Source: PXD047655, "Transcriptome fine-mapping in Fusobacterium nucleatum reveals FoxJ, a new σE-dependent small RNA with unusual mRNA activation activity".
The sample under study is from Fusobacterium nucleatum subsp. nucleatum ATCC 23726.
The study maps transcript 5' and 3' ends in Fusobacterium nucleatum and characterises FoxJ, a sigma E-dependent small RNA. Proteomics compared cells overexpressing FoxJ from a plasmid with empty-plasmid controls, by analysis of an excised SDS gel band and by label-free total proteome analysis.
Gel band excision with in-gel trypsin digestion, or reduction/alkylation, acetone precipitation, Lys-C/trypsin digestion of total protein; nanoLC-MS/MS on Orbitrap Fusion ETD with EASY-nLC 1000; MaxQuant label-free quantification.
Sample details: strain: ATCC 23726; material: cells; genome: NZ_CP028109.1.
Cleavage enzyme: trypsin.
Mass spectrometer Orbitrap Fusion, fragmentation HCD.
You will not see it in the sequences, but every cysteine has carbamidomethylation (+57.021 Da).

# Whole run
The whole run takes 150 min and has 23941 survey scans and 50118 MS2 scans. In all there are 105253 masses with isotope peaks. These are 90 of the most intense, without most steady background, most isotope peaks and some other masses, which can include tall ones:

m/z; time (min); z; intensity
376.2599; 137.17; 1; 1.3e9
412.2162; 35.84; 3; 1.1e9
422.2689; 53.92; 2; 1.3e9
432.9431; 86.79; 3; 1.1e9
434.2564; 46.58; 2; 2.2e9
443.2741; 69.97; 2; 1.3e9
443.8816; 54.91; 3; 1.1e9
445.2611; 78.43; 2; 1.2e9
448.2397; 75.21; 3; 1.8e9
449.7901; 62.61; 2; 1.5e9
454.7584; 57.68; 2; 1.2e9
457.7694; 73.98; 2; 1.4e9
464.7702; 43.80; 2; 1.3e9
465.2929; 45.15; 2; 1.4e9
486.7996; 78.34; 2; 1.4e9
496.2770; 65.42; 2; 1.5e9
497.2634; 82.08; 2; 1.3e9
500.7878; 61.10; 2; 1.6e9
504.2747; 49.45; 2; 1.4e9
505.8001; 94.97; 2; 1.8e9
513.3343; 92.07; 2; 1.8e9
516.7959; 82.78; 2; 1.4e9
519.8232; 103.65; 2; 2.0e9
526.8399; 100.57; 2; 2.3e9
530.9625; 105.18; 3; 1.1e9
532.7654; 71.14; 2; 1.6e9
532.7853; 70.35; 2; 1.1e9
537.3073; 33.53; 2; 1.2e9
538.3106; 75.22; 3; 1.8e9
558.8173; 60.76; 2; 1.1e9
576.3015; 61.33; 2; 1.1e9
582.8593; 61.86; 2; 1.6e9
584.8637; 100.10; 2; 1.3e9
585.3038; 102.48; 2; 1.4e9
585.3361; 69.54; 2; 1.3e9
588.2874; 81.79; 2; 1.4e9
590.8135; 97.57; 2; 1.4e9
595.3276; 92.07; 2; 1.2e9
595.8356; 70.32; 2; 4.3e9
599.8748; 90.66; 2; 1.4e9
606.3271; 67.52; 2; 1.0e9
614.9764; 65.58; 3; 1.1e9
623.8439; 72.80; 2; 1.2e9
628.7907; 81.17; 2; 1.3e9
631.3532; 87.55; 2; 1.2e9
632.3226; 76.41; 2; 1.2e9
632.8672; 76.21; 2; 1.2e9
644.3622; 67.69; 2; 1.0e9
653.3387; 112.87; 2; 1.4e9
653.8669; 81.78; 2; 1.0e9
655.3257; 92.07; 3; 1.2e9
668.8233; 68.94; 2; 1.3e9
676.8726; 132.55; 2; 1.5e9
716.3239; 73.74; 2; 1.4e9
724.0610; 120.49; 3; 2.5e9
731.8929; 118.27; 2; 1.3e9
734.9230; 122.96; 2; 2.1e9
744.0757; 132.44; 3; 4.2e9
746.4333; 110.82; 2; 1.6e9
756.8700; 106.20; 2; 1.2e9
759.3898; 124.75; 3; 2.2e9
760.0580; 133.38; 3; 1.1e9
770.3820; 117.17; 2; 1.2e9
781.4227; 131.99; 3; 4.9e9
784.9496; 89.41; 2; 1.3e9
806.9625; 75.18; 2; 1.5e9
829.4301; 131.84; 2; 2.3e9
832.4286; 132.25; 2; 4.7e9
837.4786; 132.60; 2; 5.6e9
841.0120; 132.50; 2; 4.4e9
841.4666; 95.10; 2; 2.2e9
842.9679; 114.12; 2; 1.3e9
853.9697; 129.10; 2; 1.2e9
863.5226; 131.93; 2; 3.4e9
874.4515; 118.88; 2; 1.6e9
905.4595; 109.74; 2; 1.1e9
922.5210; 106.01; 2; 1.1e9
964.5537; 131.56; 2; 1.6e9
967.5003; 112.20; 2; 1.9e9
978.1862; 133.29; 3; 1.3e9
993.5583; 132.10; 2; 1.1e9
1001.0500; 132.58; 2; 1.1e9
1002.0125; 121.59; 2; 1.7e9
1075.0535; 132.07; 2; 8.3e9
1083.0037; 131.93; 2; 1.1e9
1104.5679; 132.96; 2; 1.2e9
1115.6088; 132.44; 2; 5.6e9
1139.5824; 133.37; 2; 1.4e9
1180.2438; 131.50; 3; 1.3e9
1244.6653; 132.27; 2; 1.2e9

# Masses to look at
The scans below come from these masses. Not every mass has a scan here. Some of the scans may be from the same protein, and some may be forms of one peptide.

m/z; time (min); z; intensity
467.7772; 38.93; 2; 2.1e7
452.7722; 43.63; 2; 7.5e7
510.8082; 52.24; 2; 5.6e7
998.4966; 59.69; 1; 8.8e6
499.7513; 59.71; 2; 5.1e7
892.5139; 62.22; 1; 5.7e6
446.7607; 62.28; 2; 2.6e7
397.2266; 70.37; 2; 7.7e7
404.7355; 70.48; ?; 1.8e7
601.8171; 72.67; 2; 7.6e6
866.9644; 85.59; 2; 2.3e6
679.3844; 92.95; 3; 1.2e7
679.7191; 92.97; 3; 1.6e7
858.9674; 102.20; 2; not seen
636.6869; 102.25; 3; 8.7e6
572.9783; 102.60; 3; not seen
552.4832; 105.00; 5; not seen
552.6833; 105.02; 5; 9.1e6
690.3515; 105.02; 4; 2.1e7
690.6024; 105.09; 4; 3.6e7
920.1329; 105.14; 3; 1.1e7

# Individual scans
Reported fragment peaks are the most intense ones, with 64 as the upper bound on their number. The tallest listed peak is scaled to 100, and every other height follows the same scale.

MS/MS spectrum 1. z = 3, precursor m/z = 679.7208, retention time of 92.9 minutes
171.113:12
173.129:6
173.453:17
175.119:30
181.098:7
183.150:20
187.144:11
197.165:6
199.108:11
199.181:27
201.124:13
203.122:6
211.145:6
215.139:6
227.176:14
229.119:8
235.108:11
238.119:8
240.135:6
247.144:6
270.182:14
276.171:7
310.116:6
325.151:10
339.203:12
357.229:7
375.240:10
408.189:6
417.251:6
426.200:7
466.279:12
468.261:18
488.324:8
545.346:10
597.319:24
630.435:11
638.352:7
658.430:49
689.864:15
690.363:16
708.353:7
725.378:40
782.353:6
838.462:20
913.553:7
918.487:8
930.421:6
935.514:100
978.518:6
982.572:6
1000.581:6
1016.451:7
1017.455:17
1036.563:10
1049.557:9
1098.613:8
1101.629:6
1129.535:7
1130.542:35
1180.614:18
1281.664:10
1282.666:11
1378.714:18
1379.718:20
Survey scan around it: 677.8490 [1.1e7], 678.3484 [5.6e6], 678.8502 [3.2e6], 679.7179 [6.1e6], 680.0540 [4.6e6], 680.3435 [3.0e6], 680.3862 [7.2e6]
Assignments: 175.119 -> y1 +R, 466.279 -> y3 +YK, 597.319 -> y4 +M, 725.378 -> y5 +Q, 838.462 -> y6 +L, 935.514 -> y7 +P, 468.261 -> y7^2, 1036.563 -> y8 +T, 1180.614 -> y10 +GS, 1281.664 -> y11 +T, 1378.714 -> y12 +P, 689.864 -> y12^2, 276.171 -> b2 +KF, 375.240 -> b3 +V, 488.324 -> b4 +L, 545.346 -> b5 +G, 658.430 -> b6 +L, 913.553 -> b9 +PTG, 1000.581 -> b10 +S, 1101.629 -> b11 +T, 708.353 -> y5-NH3, 918.487 -> y7-NH3, 357.229 -> b3-H2O, 982.572 -> b10-H2O, 630.435 -> a6, 171.113 -> internal LG, 181.098 -> internal PT-H2O, 183.150 -> internal LP-CO, 199.108 -> internal PT, 211.145 -> internal LP, 247.144 -> internal FV, 270.182 -> internal VLG, 339.203 -> internal PLQ, 417.251 -> internal FVLG, 690.363 -> y12^2 M+1, 1282.666 -> y11 M+1, 1379.718 -> y12 M+1
First choice: KFVLGLPTGSTPLQMYKR isolated at M+1 (99%)

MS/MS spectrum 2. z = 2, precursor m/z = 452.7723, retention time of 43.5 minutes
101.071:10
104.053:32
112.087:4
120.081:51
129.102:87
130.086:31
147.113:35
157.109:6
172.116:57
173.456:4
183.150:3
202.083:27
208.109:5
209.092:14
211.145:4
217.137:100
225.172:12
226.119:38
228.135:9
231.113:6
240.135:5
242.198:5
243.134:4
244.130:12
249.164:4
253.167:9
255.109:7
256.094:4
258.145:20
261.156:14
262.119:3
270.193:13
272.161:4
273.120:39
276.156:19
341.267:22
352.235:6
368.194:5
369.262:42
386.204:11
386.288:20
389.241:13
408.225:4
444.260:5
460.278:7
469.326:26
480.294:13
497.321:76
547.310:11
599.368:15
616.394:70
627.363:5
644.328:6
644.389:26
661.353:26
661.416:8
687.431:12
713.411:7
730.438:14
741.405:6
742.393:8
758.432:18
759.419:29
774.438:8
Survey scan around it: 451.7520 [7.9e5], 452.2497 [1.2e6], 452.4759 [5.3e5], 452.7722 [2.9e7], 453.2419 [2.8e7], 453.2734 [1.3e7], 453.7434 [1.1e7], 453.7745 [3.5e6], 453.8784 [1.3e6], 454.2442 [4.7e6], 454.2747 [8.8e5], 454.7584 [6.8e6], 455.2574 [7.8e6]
Assignments: 147.113 -> y1 +K, 261.156 -> y2 +N, 408.225 -> y3 +F, 270.193 -> b2 +RL, 369.262 -> b3 +V, 497.321 -> b4 +Q, 249.164 -> b4^2, 644.389 -> b5 +F, 758.432 -> b6 +N, 129.102 -> y1-H2O, 130.086 -> y1-NH3, 244.130 -> y2-NH3, 253.167 -> b2-NH3, 352.235 -> b3-NH3, 480.294 -> b4-NH3, 627.363 -> b5-NH3, 741.405 -> b6-NH3, 242.198 -> a2, 341.267 -> a3, 469.326 -> a4, 616.394 -> a5, 730.438 -> a6, 444.260 -> precursor-NH3^2, 101.071 -> immonium Q, 112.087 -> immonium R-NH3, 120.081 -> immonium F
First choice: RLVQFNK (99%)

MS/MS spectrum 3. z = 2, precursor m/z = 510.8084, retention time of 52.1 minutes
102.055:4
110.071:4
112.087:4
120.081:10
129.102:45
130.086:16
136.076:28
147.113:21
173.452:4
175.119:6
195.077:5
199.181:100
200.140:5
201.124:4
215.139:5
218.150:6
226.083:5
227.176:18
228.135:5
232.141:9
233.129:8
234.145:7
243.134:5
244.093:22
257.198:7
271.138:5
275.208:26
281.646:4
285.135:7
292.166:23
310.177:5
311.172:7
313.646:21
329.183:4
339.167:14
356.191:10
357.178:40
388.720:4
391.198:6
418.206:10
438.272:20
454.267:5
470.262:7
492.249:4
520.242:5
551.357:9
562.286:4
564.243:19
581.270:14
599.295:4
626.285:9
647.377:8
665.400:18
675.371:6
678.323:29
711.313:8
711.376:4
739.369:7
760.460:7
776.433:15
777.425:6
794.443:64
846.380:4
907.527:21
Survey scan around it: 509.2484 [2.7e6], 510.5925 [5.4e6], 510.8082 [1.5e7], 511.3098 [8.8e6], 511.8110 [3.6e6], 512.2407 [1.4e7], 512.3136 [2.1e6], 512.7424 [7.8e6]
Assignments: 147.113 -> y1 +K, 275.208 -> y2 +K, 438.272 -> y3 +Y, 551.357 -> y4 +L, 665.400 -> y5 +N, 794.443 -> y6 +E, 907.527 -> y7 +I, 454.267 -> y7^2, 227.176 -> b2 +LI, 470.262 -> b4 +EN, 129.102 -> y1-H2O, 130.086 -> y1-NH3, 257.198 -> y2-H2O, 776.433 -> y6-H2O, 388.720 -> y6-H2O^2, 199.181 -> a2, 200.140 -> internal NL-CO, 215.139 -> internal IE-CO, 226.083 -> internal EN-H2O, 228.135 -> internal NL, 243.134 -> internal IE, 244.093 -> internal EN, 292.166 -> internal YK, 339.167 -> internal IEN-H2O, 357.178 -> internal IEN, 391.198 -> internal NLY, 520.242 -> internal ENLY, 102.055 -> immonium E, 136.076 -> immonium Y
First choice: LIENLYKK (99%)

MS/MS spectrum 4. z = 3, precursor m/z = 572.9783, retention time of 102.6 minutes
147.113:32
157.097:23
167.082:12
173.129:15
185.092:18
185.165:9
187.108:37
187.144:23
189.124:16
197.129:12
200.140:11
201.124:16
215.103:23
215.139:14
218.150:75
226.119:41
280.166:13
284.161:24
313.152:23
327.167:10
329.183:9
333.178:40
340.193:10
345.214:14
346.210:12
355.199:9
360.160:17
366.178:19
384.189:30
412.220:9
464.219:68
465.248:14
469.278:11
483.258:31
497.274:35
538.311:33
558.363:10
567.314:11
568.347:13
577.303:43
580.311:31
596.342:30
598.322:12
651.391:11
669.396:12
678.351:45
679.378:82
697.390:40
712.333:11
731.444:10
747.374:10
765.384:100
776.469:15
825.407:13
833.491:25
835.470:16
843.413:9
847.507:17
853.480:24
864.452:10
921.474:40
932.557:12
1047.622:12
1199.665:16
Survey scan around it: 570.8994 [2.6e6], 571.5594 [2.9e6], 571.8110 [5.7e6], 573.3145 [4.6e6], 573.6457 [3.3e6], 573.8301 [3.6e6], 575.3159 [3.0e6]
Assignments: 147.113 -> y1 +K, 218.150 -> y2 +A, 333.178 -> y3 +D, 464.219 -> y4 +M, 577.303 -> y5 +I, 678.351 -> y6 +T, 765.384 -> y7 +S, 864.452 -> y8 +V, 921.474 -> y9 +G, 197.129 -> b2 +VP, 412.220 -> b4 +QS, 483.258 -> b5 +A, 596.342 -> b6 +L, 697.390 -> b7 +T, 853.480 -> b9 +VG, 200.140 -> y2-H2O, 201.124 -> y2-NH3, 747.374 -> y7-H2O, 465.248 -> b5-H2O, 679.378 -> b7-H2O, 835.470 -> b9-H2O, 568.347 -> a6, 669.396 -> a7, 157.097 -> internal VG, 187.108 -> internal VS, 187.144 -> internal LT-CO, 215.139 -> internal LT, 226.119 -> internal PQ, 313.152 -> internal PQS, 360.160 -> internal IMD, 384.189 -> internal PQSA, 497.274 -> internal PQSAL, 598.322 -> internal PQSALT
First choice: VPQSALTVGVSTIMDAK (99%)

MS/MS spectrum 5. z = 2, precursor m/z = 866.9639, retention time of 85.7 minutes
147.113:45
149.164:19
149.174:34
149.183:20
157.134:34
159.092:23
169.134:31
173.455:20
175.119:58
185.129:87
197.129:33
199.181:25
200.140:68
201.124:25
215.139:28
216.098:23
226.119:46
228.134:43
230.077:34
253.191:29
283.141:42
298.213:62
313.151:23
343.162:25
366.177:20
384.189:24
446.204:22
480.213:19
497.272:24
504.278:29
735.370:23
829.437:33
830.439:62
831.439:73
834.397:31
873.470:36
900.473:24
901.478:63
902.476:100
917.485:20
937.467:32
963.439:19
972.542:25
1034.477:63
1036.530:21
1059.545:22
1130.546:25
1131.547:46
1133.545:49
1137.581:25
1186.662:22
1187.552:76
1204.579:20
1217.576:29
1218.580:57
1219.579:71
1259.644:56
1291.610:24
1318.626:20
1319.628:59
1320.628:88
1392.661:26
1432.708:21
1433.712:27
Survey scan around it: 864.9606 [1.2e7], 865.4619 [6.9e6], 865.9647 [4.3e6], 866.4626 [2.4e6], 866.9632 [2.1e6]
Against scan 4, this peptide measures about 16.00 Da heavier. The peaks in common include scan 4's b2 and y1. Shifted by that mass: that scan's y4 to 480.213, y9 to 937.467.
Assignments: 147.113 -> y1 +K, 480.213 -> y4 +M(ox)DA, 937.467 -> y9, 1036.530 -> y10 +V, 1137.581 -> y11 +T, 197.129 -> b2 +VP, 200.140 -> y2-H2O, 201.124 -> y2-NH3, 873.470 -> y9-CH4SO, 972.542 -> y10-CH4SO, 1186.662 -> y12-CH4SO, 169.134 -> a2
First choice: VPQSALTVGVSTIM(ox)DAK (90%)

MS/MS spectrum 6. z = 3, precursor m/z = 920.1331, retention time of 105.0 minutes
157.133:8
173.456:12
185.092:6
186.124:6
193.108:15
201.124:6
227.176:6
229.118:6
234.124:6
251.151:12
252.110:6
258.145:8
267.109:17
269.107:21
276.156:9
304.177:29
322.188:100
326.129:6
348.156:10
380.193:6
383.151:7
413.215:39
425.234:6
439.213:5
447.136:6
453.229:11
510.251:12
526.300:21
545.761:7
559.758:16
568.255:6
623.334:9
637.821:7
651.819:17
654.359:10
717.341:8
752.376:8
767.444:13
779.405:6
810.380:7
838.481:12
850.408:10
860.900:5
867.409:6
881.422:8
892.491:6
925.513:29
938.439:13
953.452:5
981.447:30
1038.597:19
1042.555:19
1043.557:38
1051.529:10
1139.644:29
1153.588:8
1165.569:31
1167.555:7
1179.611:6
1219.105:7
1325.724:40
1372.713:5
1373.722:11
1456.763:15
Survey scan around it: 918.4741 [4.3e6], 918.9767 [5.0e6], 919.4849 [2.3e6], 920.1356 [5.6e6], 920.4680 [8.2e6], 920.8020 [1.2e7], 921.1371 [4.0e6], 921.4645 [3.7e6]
Assignments: 276.156 -> y2 +EK, 413.215 -> y3 +H, 526.300 -> y4 +L, 654.359 -> y5 +Q, 767.444 -> y6 +L, 838.481 -> y7 +A, 925.513 -> y8 +S, 1038.597 -> y9 +I, 1139.644 -> y10 +T, 1325.724 -> y11 +W, 1456.763 -> y12 +M, 1153.588 -> y20^2, 1219.105 -> y21^2 +M, 322.188 -> b3 +ALH, 453.229 -> b4 +M, 510.251 -> b5 +G, 623.334 -> b6 +I, 752.376 -> b7 +E, 881.422 -> b8 +E, 938.439 -> b9 +G, 1051.529 -> b10 +I, 1165.569 -> b11 +N, 651.819 -> b12^2 +H, 717.341 -> b13^2 +M, 810.380 -> b14^2 +W, 860.900 -> b15^2 +T, 258.145 -> y2-H2O, 304.177 -> b3-H2O, 157.133 -> a2, 425.234 -> a4, 201.124 -> internal IS, 251.151 -> internal LH, 252.110 -> internal NH, 267.109 -> internal HE, 269.107 -> internal HM, 326.129 -> internal HMG, 380.193 -> internal LHE, 383.151 -> internal NHM, 439.213 -> internal LHMG
First choice: ALHMGIEEGINHMWTISALQLHEK (99%)

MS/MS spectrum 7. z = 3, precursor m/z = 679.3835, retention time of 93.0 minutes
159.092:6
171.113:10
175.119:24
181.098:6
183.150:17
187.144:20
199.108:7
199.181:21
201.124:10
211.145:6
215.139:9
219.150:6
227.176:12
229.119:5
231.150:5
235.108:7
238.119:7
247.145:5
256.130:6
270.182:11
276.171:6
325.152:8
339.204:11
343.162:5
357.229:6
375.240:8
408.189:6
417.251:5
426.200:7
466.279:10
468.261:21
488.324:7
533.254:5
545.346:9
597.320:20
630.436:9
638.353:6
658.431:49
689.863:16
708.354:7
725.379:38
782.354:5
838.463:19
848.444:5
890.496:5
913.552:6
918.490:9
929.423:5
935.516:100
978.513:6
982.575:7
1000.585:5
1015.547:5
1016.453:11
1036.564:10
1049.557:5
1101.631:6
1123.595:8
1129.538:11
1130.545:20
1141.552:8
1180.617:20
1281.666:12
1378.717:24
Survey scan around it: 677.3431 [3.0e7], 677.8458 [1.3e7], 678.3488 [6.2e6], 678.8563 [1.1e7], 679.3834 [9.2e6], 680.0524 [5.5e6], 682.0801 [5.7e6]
Assignments: 175.119 -> y1 +R, 466.279 -> y3 +YK, 597.320 -> y4 +M, 725.379 -> y5 +Q, 838.463 -> y6 +L, 935.516 -> y7 +P, 468.261 -> y7^2, 1036.564 -> y8 +T, 1123.595 -> y9 +S, 1180.617 -> y10 +G, 1281.666 -> y11 +T, 1378.717 -> y12 +P, 689.863 -> y12^2, 276.171 -> b2 +KF, 375.240 -> b3 +V, 488.324 -> b4 +L, 545.346 -> b5 +G, 658.431 -> b6 +L, 913.552 -> b9 +PTG, 1000.585 -> b10 +S, 1101.631 -> b11 +T, 708.354 -> y5-NH3, 918.490 -> y7-NH3, 357.229 -> b3-H2O, 982.575 -> b10-H2O, 630.436 -> a6, 171.113 -> internal LG, 181.098 -> internal PT-H2O, 183.150 -> internal LP-CO, 199.108 -> internal PT, 211.145 -> internal LP, 219.150 -> internal FV-CO, 238.119 -> internal PTG-H2O, 247.145 -> internal FV, 256.130 -> internal PTG, 270.182 -> internal VLG, 339.204 -> internal PLQ, 343.162 -> internal PTGS, 417.251 -> internal FVLG
First choice: KFVLGLPTGSTPLQMYKR (99%)

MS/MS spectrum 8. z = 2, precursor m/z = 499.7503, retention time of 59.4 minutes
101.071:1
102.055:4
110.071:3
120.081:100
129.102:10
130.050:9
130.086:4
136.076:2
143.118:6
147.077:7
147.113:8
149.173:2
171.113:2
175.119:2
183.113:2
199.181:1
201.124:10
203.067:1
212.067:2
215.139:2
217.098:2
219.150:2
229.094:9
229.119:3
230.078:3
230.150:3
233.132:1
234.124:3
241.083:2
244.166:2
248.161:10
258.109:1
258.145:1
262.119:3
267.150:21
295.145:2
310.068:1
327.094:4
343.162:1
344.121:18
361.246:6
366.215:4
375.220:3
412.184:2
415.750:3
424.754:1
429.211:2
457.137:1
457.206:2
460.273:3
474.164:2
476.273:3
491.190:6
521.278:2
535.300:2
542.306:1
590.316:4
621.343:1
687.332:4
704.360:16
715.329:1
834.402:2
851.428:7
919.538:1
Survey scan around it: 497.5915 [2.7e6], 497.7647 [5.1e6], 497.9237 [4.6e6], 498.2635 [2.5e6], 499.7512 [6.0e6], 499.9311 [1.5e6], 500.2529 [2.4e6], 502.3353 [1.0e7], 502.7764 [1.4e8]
Assignments: 147.113 -> y1 +K, 248.161 -> y2 +T, 361.246 -> y3 +I, 476.273 -> y4 +D, 590.316 -> y5 +N, 704.360 -> y6 +N, 851.428 -> y7 +F, 295.145 -> b2 +FF, 129.102 -> y1-H2O, 130.086 -> y1-NH3, 230.150 -> y2-H2O, 687.332 -> y6-NH3, 834.402 -> y7-NH3, 267.150 -> a2, 201.124 -> internal DI-CO, 215.139 -> internal IT, 229.094 -> internal NN, 229.119 -> internal DI, 230.078 -> internal ND, 234.124 -> internal FN-CO, 262.119 -> internal FN, 343.162 -> internal NDI, 344.121 -> internal NND, 457.206 -> internal NNDI, 491.190 -> internal FNND, 120.081 -> immonium F
First choice: FFNNDITK (99%)

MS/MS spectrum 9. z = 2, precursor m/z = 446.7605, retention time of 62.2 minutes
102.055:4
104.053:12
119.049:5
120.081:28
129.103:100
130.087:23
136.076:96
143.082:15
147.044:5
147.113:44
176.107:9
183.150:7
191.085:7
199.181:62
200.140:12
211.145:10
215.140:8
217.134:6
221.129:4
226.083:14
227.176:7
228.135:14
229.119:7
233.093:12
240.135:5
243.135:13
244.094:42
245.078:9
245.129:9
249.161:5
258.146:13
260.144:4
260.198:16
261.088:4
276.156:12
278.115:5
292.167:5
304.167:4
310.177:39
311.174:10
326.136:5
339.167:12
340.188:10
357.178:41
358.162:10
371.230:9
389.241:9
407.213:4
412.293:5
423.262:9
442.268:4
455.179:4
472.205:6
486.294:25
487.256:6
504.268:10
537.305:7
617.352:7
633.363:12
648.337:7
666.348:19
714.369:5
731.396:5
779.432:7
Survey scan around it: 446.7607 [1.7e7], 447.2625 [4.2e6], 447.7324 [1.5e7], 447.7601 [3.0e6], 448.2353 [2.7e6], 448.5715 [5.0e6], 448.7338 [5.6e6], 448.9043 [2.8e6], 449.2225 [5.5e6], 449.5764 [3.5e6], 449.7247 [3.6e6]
Compared with scan 3, this peptide measures about 128.10 Da lighter. Shared peaks include scan 3's b2 and y1. Moved by the same mass: scan 3's y3 to 310.177 (y2 here), y4 to 423.262 (y3 here), y5 to 537.305 (y4 here), y6 to 666.348 (y5 here), y7 to 779.432 (y6 here).
Assignments: 147.113 -> y1 +K, 310.177 -> y2 +Y, 423.262 -> y3 +L, 537.305 -> y4 +N, 666.348 -> y5 +E, 779.432 -> y6 +I, 227.176 -> b2 +LI, 129.103 -> y1-H2O, 130.087 -> y1-NH3, 292.167 -> y2-H2O, 648.337 -> y5-H2O, 199.181 -> a2, 339.167 -> internal IEN-H2O, 357.178 -> internal IEN, 102.055 -> immonium E, 136.076 -> immonium Y
First choice: LIENLYK (99%)
Likely co-fragmented peptide: MKFPLEK/2 at m/z 446.75, with 260.144 -> b2, 276.156 -> y2, 389.241 -> y3, 407.213 -> b3, 486.294 -> y4, 504.268 -> b4, 617.352 -> b5, 633.363 -> y5

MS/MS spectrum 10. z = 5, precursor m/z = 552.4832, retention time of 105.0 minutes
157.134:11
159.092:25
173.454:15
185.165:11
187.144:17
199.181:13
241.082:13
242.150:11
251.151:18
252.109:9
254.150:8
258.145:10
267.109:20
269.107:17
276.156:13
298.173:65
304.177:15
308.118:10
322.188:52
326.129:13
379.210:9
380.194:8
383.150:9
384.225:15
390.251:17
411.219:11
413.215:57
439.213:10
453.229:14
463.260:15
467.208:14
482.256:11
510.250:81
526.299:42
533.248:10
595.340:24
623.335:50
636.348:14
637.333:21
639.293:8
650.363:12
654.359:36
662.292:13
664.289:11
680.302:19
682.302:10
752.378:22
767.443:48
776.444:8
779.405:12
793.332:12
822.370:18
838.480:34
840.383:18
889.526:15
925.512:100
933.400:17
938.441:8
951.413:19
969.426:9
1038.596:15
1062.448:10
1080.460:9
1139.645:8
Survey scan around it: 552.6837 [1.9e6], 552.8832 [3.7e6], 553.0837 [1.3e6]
The same neutral mass as scan 6, in a different charge state and at about the same time. The peaks in common include scan 6's y3, y4, y5, y6, y7, y8, y9 and y10.
Assignments: 276.156 -> y2 +EK, 413.215 -> y3 +H, 526.299 -> y4 +L, 654.359 -> y5 +Q, 767.443 -> y6 +L, 384.225 -> y6^2, 838.480 -> y7 +A, 925.512 -> y8 +S, 463.260 -> y8^2, 1038.596 -> y9 +I, 1139.645 -> y10 +T, 322.188 -> b3 +ALH, 453.229 -> b4 +M, 510.250 -> b5 +G, 623.335 -> b6 +I, 752.378 -> b7 +E, 938.441 -> b9 +EG, 258.145 -> y2-H2O, 636.348 -> y5-H2O, 637.333 -> y5-NH3, 304.177 -> b3-H2O, 157.134 -> a2, 482.256 -> a5, 595.340 -> a6, 242.150 -> internal LQ, 251.151 -> internal LH, 252.109 -> internal NH, 267.109 -> internal HE, 269.107 -> internal HM, 326.129 -> internal HMG, 379.210 -> internal QLH, 380.194 -> internal LHE, 383.150 -> internal NHM, 439.213 -> internal LHMG, 159.092 -> immonium W
First choice: ALHMGIEEGINHMWTISALQLHEK (99%)

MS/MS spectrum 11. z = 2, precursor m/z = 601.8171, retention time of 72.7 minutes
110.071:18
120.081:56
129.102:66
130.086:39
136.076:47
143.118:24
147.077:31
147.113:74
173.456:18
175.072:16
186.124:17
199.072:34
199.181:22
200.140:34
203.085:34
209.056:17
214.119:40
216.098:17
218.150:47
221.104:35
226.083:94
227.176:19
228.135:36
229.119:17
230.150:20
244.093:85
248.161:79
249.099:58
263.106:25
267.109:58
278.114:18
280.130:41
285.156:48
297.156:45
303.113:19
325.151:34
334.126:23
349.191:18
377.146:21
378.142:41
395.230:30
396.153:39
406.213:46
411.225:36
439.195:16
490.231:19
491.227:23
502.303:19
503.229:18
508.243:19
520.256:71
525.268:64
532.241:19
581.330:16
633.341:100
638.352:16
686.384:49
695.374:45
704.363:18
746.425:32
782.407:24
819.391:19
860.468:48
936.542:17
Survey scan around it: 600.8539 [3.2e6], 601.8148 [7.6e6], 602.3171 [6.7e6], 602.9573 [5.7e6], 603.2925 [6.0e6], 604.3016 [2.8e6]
Assignments: 147.113 -> y1 +K, 218.150 -> y2 +A, 349.191 -> y3 +M, 406.213 -> y4 +G, 520.256 -> y5 +N, 633.341 -> y6 +L, 746.425 -> y7 +I, 860.468 -> y8 +N, 244.093 -> b2 +EN, 129.102 -> y1-H2O, 130.086 -> y1-NH3, 200.140 -> y2-H2O, 503.229 -> y5-NH3, 226.083 -> b2-H2O, 325.151 -> b3-H2O, 439.195 -> b4-H2O, 216.098 -> a2, 285.156 -> internal LNG, 303.113 -> internal NGM
First choice: ENVNILNGMAK (99%)
Likely co-fragmented peptide: EHEIISVFTK/2 at m/z 601.82, with 248.161 -> y2, 267.109 -> b2, 395.230 -> y3, 396.153 -> b3, 581.330 -> y5, 936.542 -> y8

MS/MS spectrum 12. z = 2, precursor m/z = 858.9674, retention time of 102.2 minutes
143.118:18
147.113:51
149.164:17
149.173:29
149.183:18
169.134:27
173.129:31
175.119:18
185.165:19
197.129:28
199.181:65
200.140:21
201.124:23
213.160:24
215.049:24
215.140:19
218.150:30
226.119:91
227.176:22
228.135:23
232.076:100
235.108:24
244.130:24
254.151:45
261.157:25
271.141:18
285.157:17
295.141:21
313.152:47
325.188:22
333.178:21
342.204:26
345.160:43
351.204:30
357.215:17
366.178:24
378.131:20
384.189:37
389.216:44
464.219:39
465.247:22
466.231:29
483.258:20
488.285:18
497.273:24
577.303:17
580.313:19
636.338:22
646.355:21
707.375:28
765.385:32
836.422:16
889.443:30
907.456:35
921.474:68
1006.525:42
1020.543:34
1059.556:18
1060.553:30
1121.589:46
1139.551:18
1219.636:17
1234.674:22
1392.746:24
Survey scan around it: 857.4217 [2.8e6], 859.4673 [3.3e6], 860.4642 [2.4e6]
The same neutral mass as scan 4, at another charge and at about the same time. Recurring here: scan 4's b5, y1, y2, y3, y4, y5, y7 and y9.
Assignments: 147.113 -> y1 +K, 218.150 -> y2 +A, 333.178 -> y3 +D, 464.219 -> y4 +M, 577.303 -> y5 +I, 765.385 -> y7 +ST, 921.474 -> y9 +GV, 1020.543 -> y10 +V, 1121.589 -> y11 +T, 1234.674 -> y12 +L, 1392.746 -> y14 +SA, 197.129 -> b2 +VP, 325.188 -> b3 +Q, 483.258 -> b5 +SA, 200.140 -> y2-H2O, 201.124 -> y2-NH3, 465.247 -> b5-H2O, 466.231 -> b5-NH3, 169.134 -> a2, 226.119 -> internal GVS-H2O, 244.130 -> internal GVS, 295.141 -> internal PQS-H2O, 313.152 -> internal PQS, 357.215 -> internal TVGV, 384.189 -> internal PQSA, 497.273 -> internal PQSAL
First choice: VPQSALTVGVSTIMDAK (99%)

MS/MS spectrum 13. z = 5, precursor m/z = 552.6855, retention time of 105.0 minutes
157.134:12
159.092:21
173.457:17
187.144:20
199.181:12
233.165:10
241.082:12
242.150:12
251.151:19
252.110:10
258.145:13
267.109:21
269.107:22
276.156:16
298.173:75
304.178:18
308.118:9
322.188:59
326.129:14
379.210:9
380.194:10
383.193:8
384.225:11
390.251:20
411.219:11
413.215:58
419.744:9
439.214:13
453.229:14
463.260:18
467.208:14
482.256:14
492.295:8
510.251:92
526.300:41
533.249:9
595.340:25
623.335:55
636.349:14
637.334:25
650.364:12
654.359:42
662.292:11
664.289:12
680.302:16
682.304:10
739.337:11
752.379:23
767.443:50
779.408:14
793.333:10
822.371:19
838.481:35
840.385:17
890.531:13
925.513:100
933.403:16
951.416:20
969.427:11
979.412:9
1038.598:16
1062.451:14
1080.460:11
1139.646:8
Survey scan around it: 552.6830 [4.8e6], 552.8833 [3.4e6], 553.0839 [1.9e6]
Assignments: 276.156 -> y2 +EK, 413.215 -> y3 +H, 526.300 -> y4 +L, 654.359 -> y5 +Q, 767.443 -> y6 +L, 384.225 -> y6^2, 838.481 -> y7 +A, 419.744 -> y7^2, 925.513 -> y8 +S, 463.260 -> y8^2, 1038.598 -> y9 +I, 1139.646 -> y10 +T, 322.188 -> b3 +ALH, 453.229 -> b4 +M, 510.251 -> b5 +G, 623.335 -> b6 +I, 752.379 -> b7 +E, 258.145 -> y2-H2O, 636.349 -> y5-H2O, 637.334 -> y5-NH3, 304.178 -> b3-H2O, 157.134 -> a2, 482.256 -> a5, 595.340 -> a6, 242.150 -> internal LQ, 251.151 -> internal LH, 252.110 -> internal NH, 267.109 -> internal HE, 269.107 -> internal HM, 326.129 -> internal HMG, 379.210 -> internal QLH, 380.194 -> internal LHE, 439.214 -> internal LHMG, 492.295 -> internal LQLH, 159.092 -> immonium W
First choice: ALHMGIEEGINHMWTISALQLHEK isolated at M+1 (95%)

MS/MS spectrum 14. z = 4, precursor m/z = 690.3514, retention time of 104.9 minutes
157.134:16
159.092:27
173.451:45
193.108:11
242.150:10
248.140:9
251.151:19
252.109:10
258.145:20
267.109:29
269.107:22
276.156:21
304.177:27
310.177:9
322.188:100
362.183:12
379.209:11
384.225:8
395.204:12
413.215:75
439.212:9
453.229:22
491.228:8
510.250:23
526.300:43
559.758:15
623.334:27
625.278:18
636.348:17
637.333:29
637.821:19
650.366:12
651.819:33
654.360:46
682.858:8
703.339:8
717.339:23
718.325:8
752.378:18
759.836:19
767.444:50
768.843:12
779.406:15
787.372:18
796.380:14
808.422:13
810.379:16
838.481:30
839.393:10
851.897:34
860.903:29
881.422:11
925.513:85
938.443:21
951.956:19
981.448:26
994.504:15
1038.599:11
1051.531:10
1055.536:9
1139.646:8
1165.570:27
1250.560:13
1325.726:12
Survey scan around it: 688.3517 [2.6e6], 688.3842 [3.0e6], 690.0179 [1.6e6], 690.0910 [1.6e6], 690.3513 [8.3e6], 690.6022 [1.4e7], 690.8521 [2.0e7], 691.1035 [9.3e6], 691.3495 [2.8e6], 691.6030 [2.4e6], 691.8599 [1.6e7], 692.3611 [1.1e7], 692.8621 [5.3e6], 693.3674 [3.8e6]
The same neutral mass as scan 6, at another charge and at about the same time. The peaks in common include scan 6's y4, y5, y6, y7, y8, y9, y10 and y11.
Assignments: 276.156 -> y2 +EK, 413.215 -> y3 +H, 526.300 -> y4 +L, 654.360 -> y5 +Q, 767.444 -> y6 +L, 384.225 -> y6^2, 838.481 -> y7 +A, 925.513 -> y8 +S, 1038.599 -> y9 +I, 1139.646 -> y10 +T, 1325.726 -> y11 +W, 322.188 -> b3 +ALH, 453.229 -> b4 +M, 510.250 -> b5 +G, 623.334 -> b6 +I, 752.378 -> b7 +E, 881.422 -> b8 +E, 938.443 -> b9 +G, 1051.531 -> b10 +I, 1165.570 -> b11 +N, 651.819 -> b12^2 +H, 717.339 -> b13^2 +M, 810.379 -> b14^2 +W, 860.903 -> b15^2 +T, 258.145 -> y2-H2O, 395.204 -> y3-H2O, 636.348 -> y5-H2O, 637.333 -> y5-NH3, 304.177 -> b3-H2O, 851.897 -> b15-H2O^2, 951.956 -> b17-H2O^2, 157.134 -> a2, 242.150 -> internal LQ, 251.151 -> internal LH, 252.109 -> internal NH, 267.109 -> internal HE, 269.107 -> internal HM, 379.209 -> internal QLH, 439.212 -> internal LHMG, 159.092 -> immonium W
First choice: ALHMGIEEGINHMWTISALQLHEK (99%)

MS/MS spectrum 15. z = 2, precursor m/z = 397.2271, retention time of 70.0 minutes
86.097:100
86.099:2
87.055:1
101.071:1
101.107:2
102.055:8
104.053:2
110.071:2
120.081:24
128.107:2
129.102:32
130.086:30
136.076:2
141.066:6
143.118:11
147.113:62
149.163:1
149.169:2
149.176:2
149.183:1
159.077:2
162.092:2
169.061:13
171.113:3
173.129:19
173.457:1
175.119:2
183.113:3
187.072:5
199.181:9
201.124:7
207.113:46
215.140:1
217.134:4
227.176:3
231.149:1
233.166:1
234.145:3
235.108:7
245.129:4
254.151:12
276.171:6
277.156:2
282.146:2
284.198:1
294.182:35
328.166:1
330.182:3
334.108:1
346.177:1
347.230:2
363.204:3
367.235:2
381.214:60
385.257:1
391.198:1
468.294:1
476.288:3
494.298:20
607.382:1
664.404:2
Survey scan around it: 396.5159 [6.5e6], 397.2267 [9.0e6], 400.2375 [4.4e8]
Assignments: 147.113 -> y1 +K, 294.182 -> y2 +F, 381.214 -> y3 +S, 494.298 -> y4 +I, 607.382 -> y5 +I, 664.404 -> y6 +G, 187.072 -> b2 +EG, 129.102 -> y1-H2O, 130.086 -> y1-NH3, 276.171 -> y2-H2O, 277.156 -> y2-NH3, 363.204 -> y3-H2O, 476.288 -> y4-H2O, 169.061 -> b2-H2O, 282.146 -> b3-H2O, 102.055 -> a1, 159.077 -> a2, 143.118 -> internal GI-CO, 171.113 -> internal GI, 173.129 -> internal IS-CO, 183.113 -> internal IS-H2O, 199.181 -> internal II-CO, 201.124 -> internal IS, 207.113 -> internal SF-CO, 227.176 -> internal II, 235.108 -> internal SF, 284.198 -> internal GII, 86.097 -> immonium L/I, 101.107 -> immonium K, 120.081 -> immonium F
First choice: EGIISFK (99%)

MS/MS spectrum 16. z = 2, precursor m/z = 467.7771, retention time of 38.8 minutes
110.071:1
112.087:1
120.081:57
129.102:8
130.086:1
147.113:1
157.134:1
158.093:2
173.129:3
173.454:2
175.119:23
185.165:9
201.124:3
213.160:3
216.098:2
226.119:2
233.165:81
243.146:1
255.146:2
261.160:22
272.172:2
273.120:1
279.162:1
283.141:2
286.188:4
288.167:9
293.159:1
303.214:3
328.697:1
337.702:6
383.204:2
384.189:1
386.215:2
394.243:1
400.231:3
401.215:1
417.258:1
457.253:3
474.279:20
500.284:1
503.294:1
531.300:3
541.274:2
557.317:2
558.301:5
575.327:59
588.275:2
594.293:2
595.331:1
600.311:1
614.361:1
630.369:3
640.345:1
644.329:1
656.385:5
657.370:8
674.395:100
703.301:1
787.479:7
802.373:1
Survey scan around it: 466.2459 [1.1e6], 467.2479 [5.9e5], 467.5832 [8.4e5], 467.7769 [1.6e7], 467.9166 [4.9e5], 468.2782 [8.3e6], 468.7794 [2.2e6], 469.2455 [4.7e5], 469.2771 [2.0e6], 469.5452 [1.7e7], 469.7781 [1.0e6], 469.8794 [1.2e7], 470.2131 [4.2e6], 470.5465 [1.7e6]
Assignments: 175.119 -> y1 +R, 303.214 -> y2 +K, 417.258 -> y3 +N, 474.279 -> y4 +G, 575.327 -> y5 +T, 288.167 -> y5^2, 674.395 -> y6 +V, 337.702 -> y6^2, 787.479 -> y7 +I, 394.243 -> y7^2, 261.160 -> b2 +FI, 158.093 -> y1-NH3, 286.188 -> y2-NH3, 400.231 -> y3-NH3, 457.253 -> y4-NH3, 557.317 -> y5-H2O, 558.301 -> y5-NH3, 279.162 -> y5-H2O^2, 656.385 -> y6-H2O, 657.370 -> y6-NH3, 328.697 -> y6-H2O^2, 500.284 -> b5-H2O, 233.165 -> a2, 173.129 -> internal VT-CO, 185.165 -> internal IV-CO, 201.124 -> internal VT, 213.160 -> internal IV, 243.146 -> internal NK, 273.120 -> internal TGN, 401.215 -> internal TGNK, 112.087 -> immonium R-NH3, 120.081 -> immonium F
First choice: FIVTGNKR (99%)

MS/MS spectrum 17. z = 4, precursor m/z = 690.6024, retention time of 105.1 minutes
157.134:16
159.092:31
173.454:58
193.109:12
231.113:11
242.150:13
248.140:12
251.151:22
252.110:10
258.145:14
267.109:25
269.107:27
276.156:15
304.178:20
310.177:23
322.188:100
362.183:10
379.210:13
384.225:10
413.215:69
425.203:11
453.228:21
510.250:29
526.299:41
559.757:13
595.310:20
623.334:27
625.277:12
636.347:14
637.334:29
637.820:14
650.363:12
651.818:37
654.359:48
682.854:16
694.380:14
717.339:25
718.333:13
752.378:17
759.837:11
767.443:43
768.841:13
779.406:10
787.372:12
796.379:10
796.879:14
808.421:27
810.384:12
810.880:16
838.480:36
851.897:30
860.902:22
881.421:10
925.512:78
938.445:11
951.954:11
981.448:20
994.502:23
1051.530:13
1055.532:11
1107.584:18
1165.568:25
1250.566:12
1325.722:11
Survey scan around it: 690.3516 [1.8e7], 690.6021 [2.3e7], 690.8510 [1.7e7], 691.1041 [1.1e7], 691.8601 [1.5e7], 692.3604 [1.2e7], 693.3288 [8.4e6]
Assignments: 276.156 -> y2 +EK, 413.215 -> y3 +H, 526.299 -> y4 +L, 654.359 -> y5 +Q, 767.443 -> y6 +L, 384.225 -> y6^2, 838.480 -> y7 +A, 925.512 -> y8 +S, 1325.722 -> y11 +WTI, 322.188 -> b3 +ALH, 453.228 -> b4 +M, 510.250 -> b5 +G, 623.334 -> b6 +I, 752.378 -> b7 +E, 881.421 -> b8 +E, 938.445 -> b9 +G, 1051.530 -> b10 +I, 1165.568 -> b11 +N, 651.818 -> b12^2 +H, 717.339 -> b13^2 +M, 810.384 -> b14^2 +W, 860.902 -> b15^2 +T, 258.145 -> y2-H2O, 636.347 -> y5-H2O, 637.334 -> y5-NH3, 304.178 -> b3-H2O, 851.897 -> b15-H2O^2, 951.954 -> b17-H2O^2, 157.134 -> a2, 242.150 -> internal LQ, 251.151 -> internal LH, 252.110 -> internal NH, 267.109 -> internal HE, 269.107 -> internal HM, 379.210 -> internal QLH, 159.092 -> immonium W, 810.880 -> b14^2 M+1
First choice: ALHMGIEEGINHMWTISALQLHEK isolated at M+1 (99%)

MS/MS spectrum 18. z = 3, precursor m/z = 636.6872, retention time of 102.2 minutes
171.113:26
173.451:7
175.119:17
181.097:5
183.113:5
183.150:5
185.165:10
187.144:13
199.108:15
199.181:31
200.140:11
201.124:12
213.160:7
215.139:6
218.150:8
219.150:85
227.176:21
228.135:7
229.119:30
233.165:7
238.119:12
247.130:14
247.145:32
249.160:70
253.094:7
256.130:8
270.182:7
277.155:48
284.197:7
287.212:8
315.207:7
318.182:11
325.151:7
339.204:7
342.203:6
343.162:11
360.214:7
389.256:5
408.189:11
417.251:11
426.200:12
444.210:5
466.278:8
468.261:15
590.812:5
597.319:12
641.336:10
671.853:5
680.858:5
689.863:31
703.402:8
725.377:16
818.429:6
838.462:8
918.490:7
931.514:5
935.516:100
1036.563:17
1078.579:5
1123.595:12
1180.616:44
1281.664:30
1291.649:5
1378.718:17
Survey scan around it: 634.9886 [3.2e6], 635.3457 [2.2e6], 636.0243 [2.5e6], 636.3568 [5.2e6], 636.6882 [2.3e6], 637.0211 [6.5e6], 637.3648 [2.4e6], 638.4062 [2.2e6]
Relative to scan 7, this peptide measures about 128.09 Da lighter. Shared peaks include that scan's y7, y7^2, y8, y9, y10, y11, y12 and y12^2. Moved by the same mass: scan 7's b3 to 247.145 (b2 here), b5 to 417.251 (b4 here).
Assignments: 175.119 -> y1 +R, 466.278 -> y3 +YK, 597.319 -> y4 +M, 725.377 -> y5 +Q, 838.462 -> y6 +L, 935.516 -> y7 +P, 468.261 -> y7^2, 1036.563 -> y8 +T, 1123.595 -> y9 +S, 1180.616 -> y10 +G, 590.812 -> y10^2, 1281.664 -> y11 +T, 641.336 -> y11^2, 1378.718 -> y12 +P, 689.863 -> y12^2, 247.145 -> b2 +FV, 417.251 -> b4 +LG, 918.490 -> y7-NH3, 680.858 -> y12-H2O^2, 219.150 -> a2, 389.256 -> a4, 171.113 -> internal LG, 181.097 -> internal PT-H2O, 185.165 -> internal VL-CO, 199.108 -> internal PT, 213.160 -> internal VL, 238.119 -> internal PTG-H2O, 256.130 -> internal PTG, 270.182 -> internal VLG, 284.197 -> internal LGL, 339.204 -> internal PLQ, 343.162 -> internal PTGS, 444.210 -> internal PTGST
First choice: FVLGLPTGSTPLQMYKR (99%)
Likely co-fragmented peptide: LIVIHDHFLDGLTDVAK/3 at m/z 636.02, with 218.150 -> y2, 227.176 -> b2, 703.402 -> y7, 818.429 -> y8, 931.514 -> y9, 1078.579 -> y10

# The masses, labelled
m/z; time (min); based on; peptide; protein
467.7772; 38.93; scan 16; FIVTGNKR; nagB
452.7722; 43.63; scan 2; RLVQFNK; a variant or close relative of nagB
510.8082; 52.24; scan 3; LIENLYKK; nagB
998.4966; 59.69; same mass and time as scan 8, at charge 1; FFNNDITK; nagB
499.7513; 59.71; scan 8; FFNNDITK; nagB
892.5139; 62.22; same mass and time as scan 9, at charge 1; LIENLYK; nagB
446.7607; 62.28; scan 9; LIENLYK; nagB
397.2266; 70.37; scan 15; EGIISFK; nagB
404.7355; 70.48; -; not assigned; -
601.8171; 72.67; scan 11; ENVNILNGMAK; nagB
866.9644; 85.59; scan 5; VPQSALTVGVSTIM(ox)DAK; nagB
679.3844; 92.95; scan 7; KFVLGLPTGSTPLQMYKR; nagB
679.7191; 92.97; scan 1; KFVLGLPTGSTPLQMYKR isolated at M+1; nagB
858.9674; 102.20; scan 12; VPQSALTVGVSTIMDAK; nagB
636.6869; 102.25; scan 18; FVLGLPTGSTPLQMYKR; nagB
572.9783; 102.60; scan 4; VPQSALTVGVSTIMDAK; nagB
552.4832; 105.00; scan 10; ALHMGIEEGINHMWTISALQLHEK; nagB
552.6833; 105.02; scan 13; ALHMGIEEGINHMWTISALQLHEK isolated at M+1; nagB
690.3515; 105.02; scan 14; ALHMGIEEGINHMWTISALQLHEK; nagB
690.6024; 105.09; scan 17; ALHMGIEEGINHMWTISALQLHEK isolated at M+1; nagB
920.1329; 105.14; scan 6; ALHMGIEEGINHMWTISALQLHEK; nagB

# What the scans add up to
- Scans 1, 2, 3, 4, 5, 6, 7, 8, 9, 10, 11, 12, 13, 14, 15, 16, 17 and 18: 11 peptides of Glucosamine-6-phosphate deaminase (nagB, Q8REG1) or of its close relatives.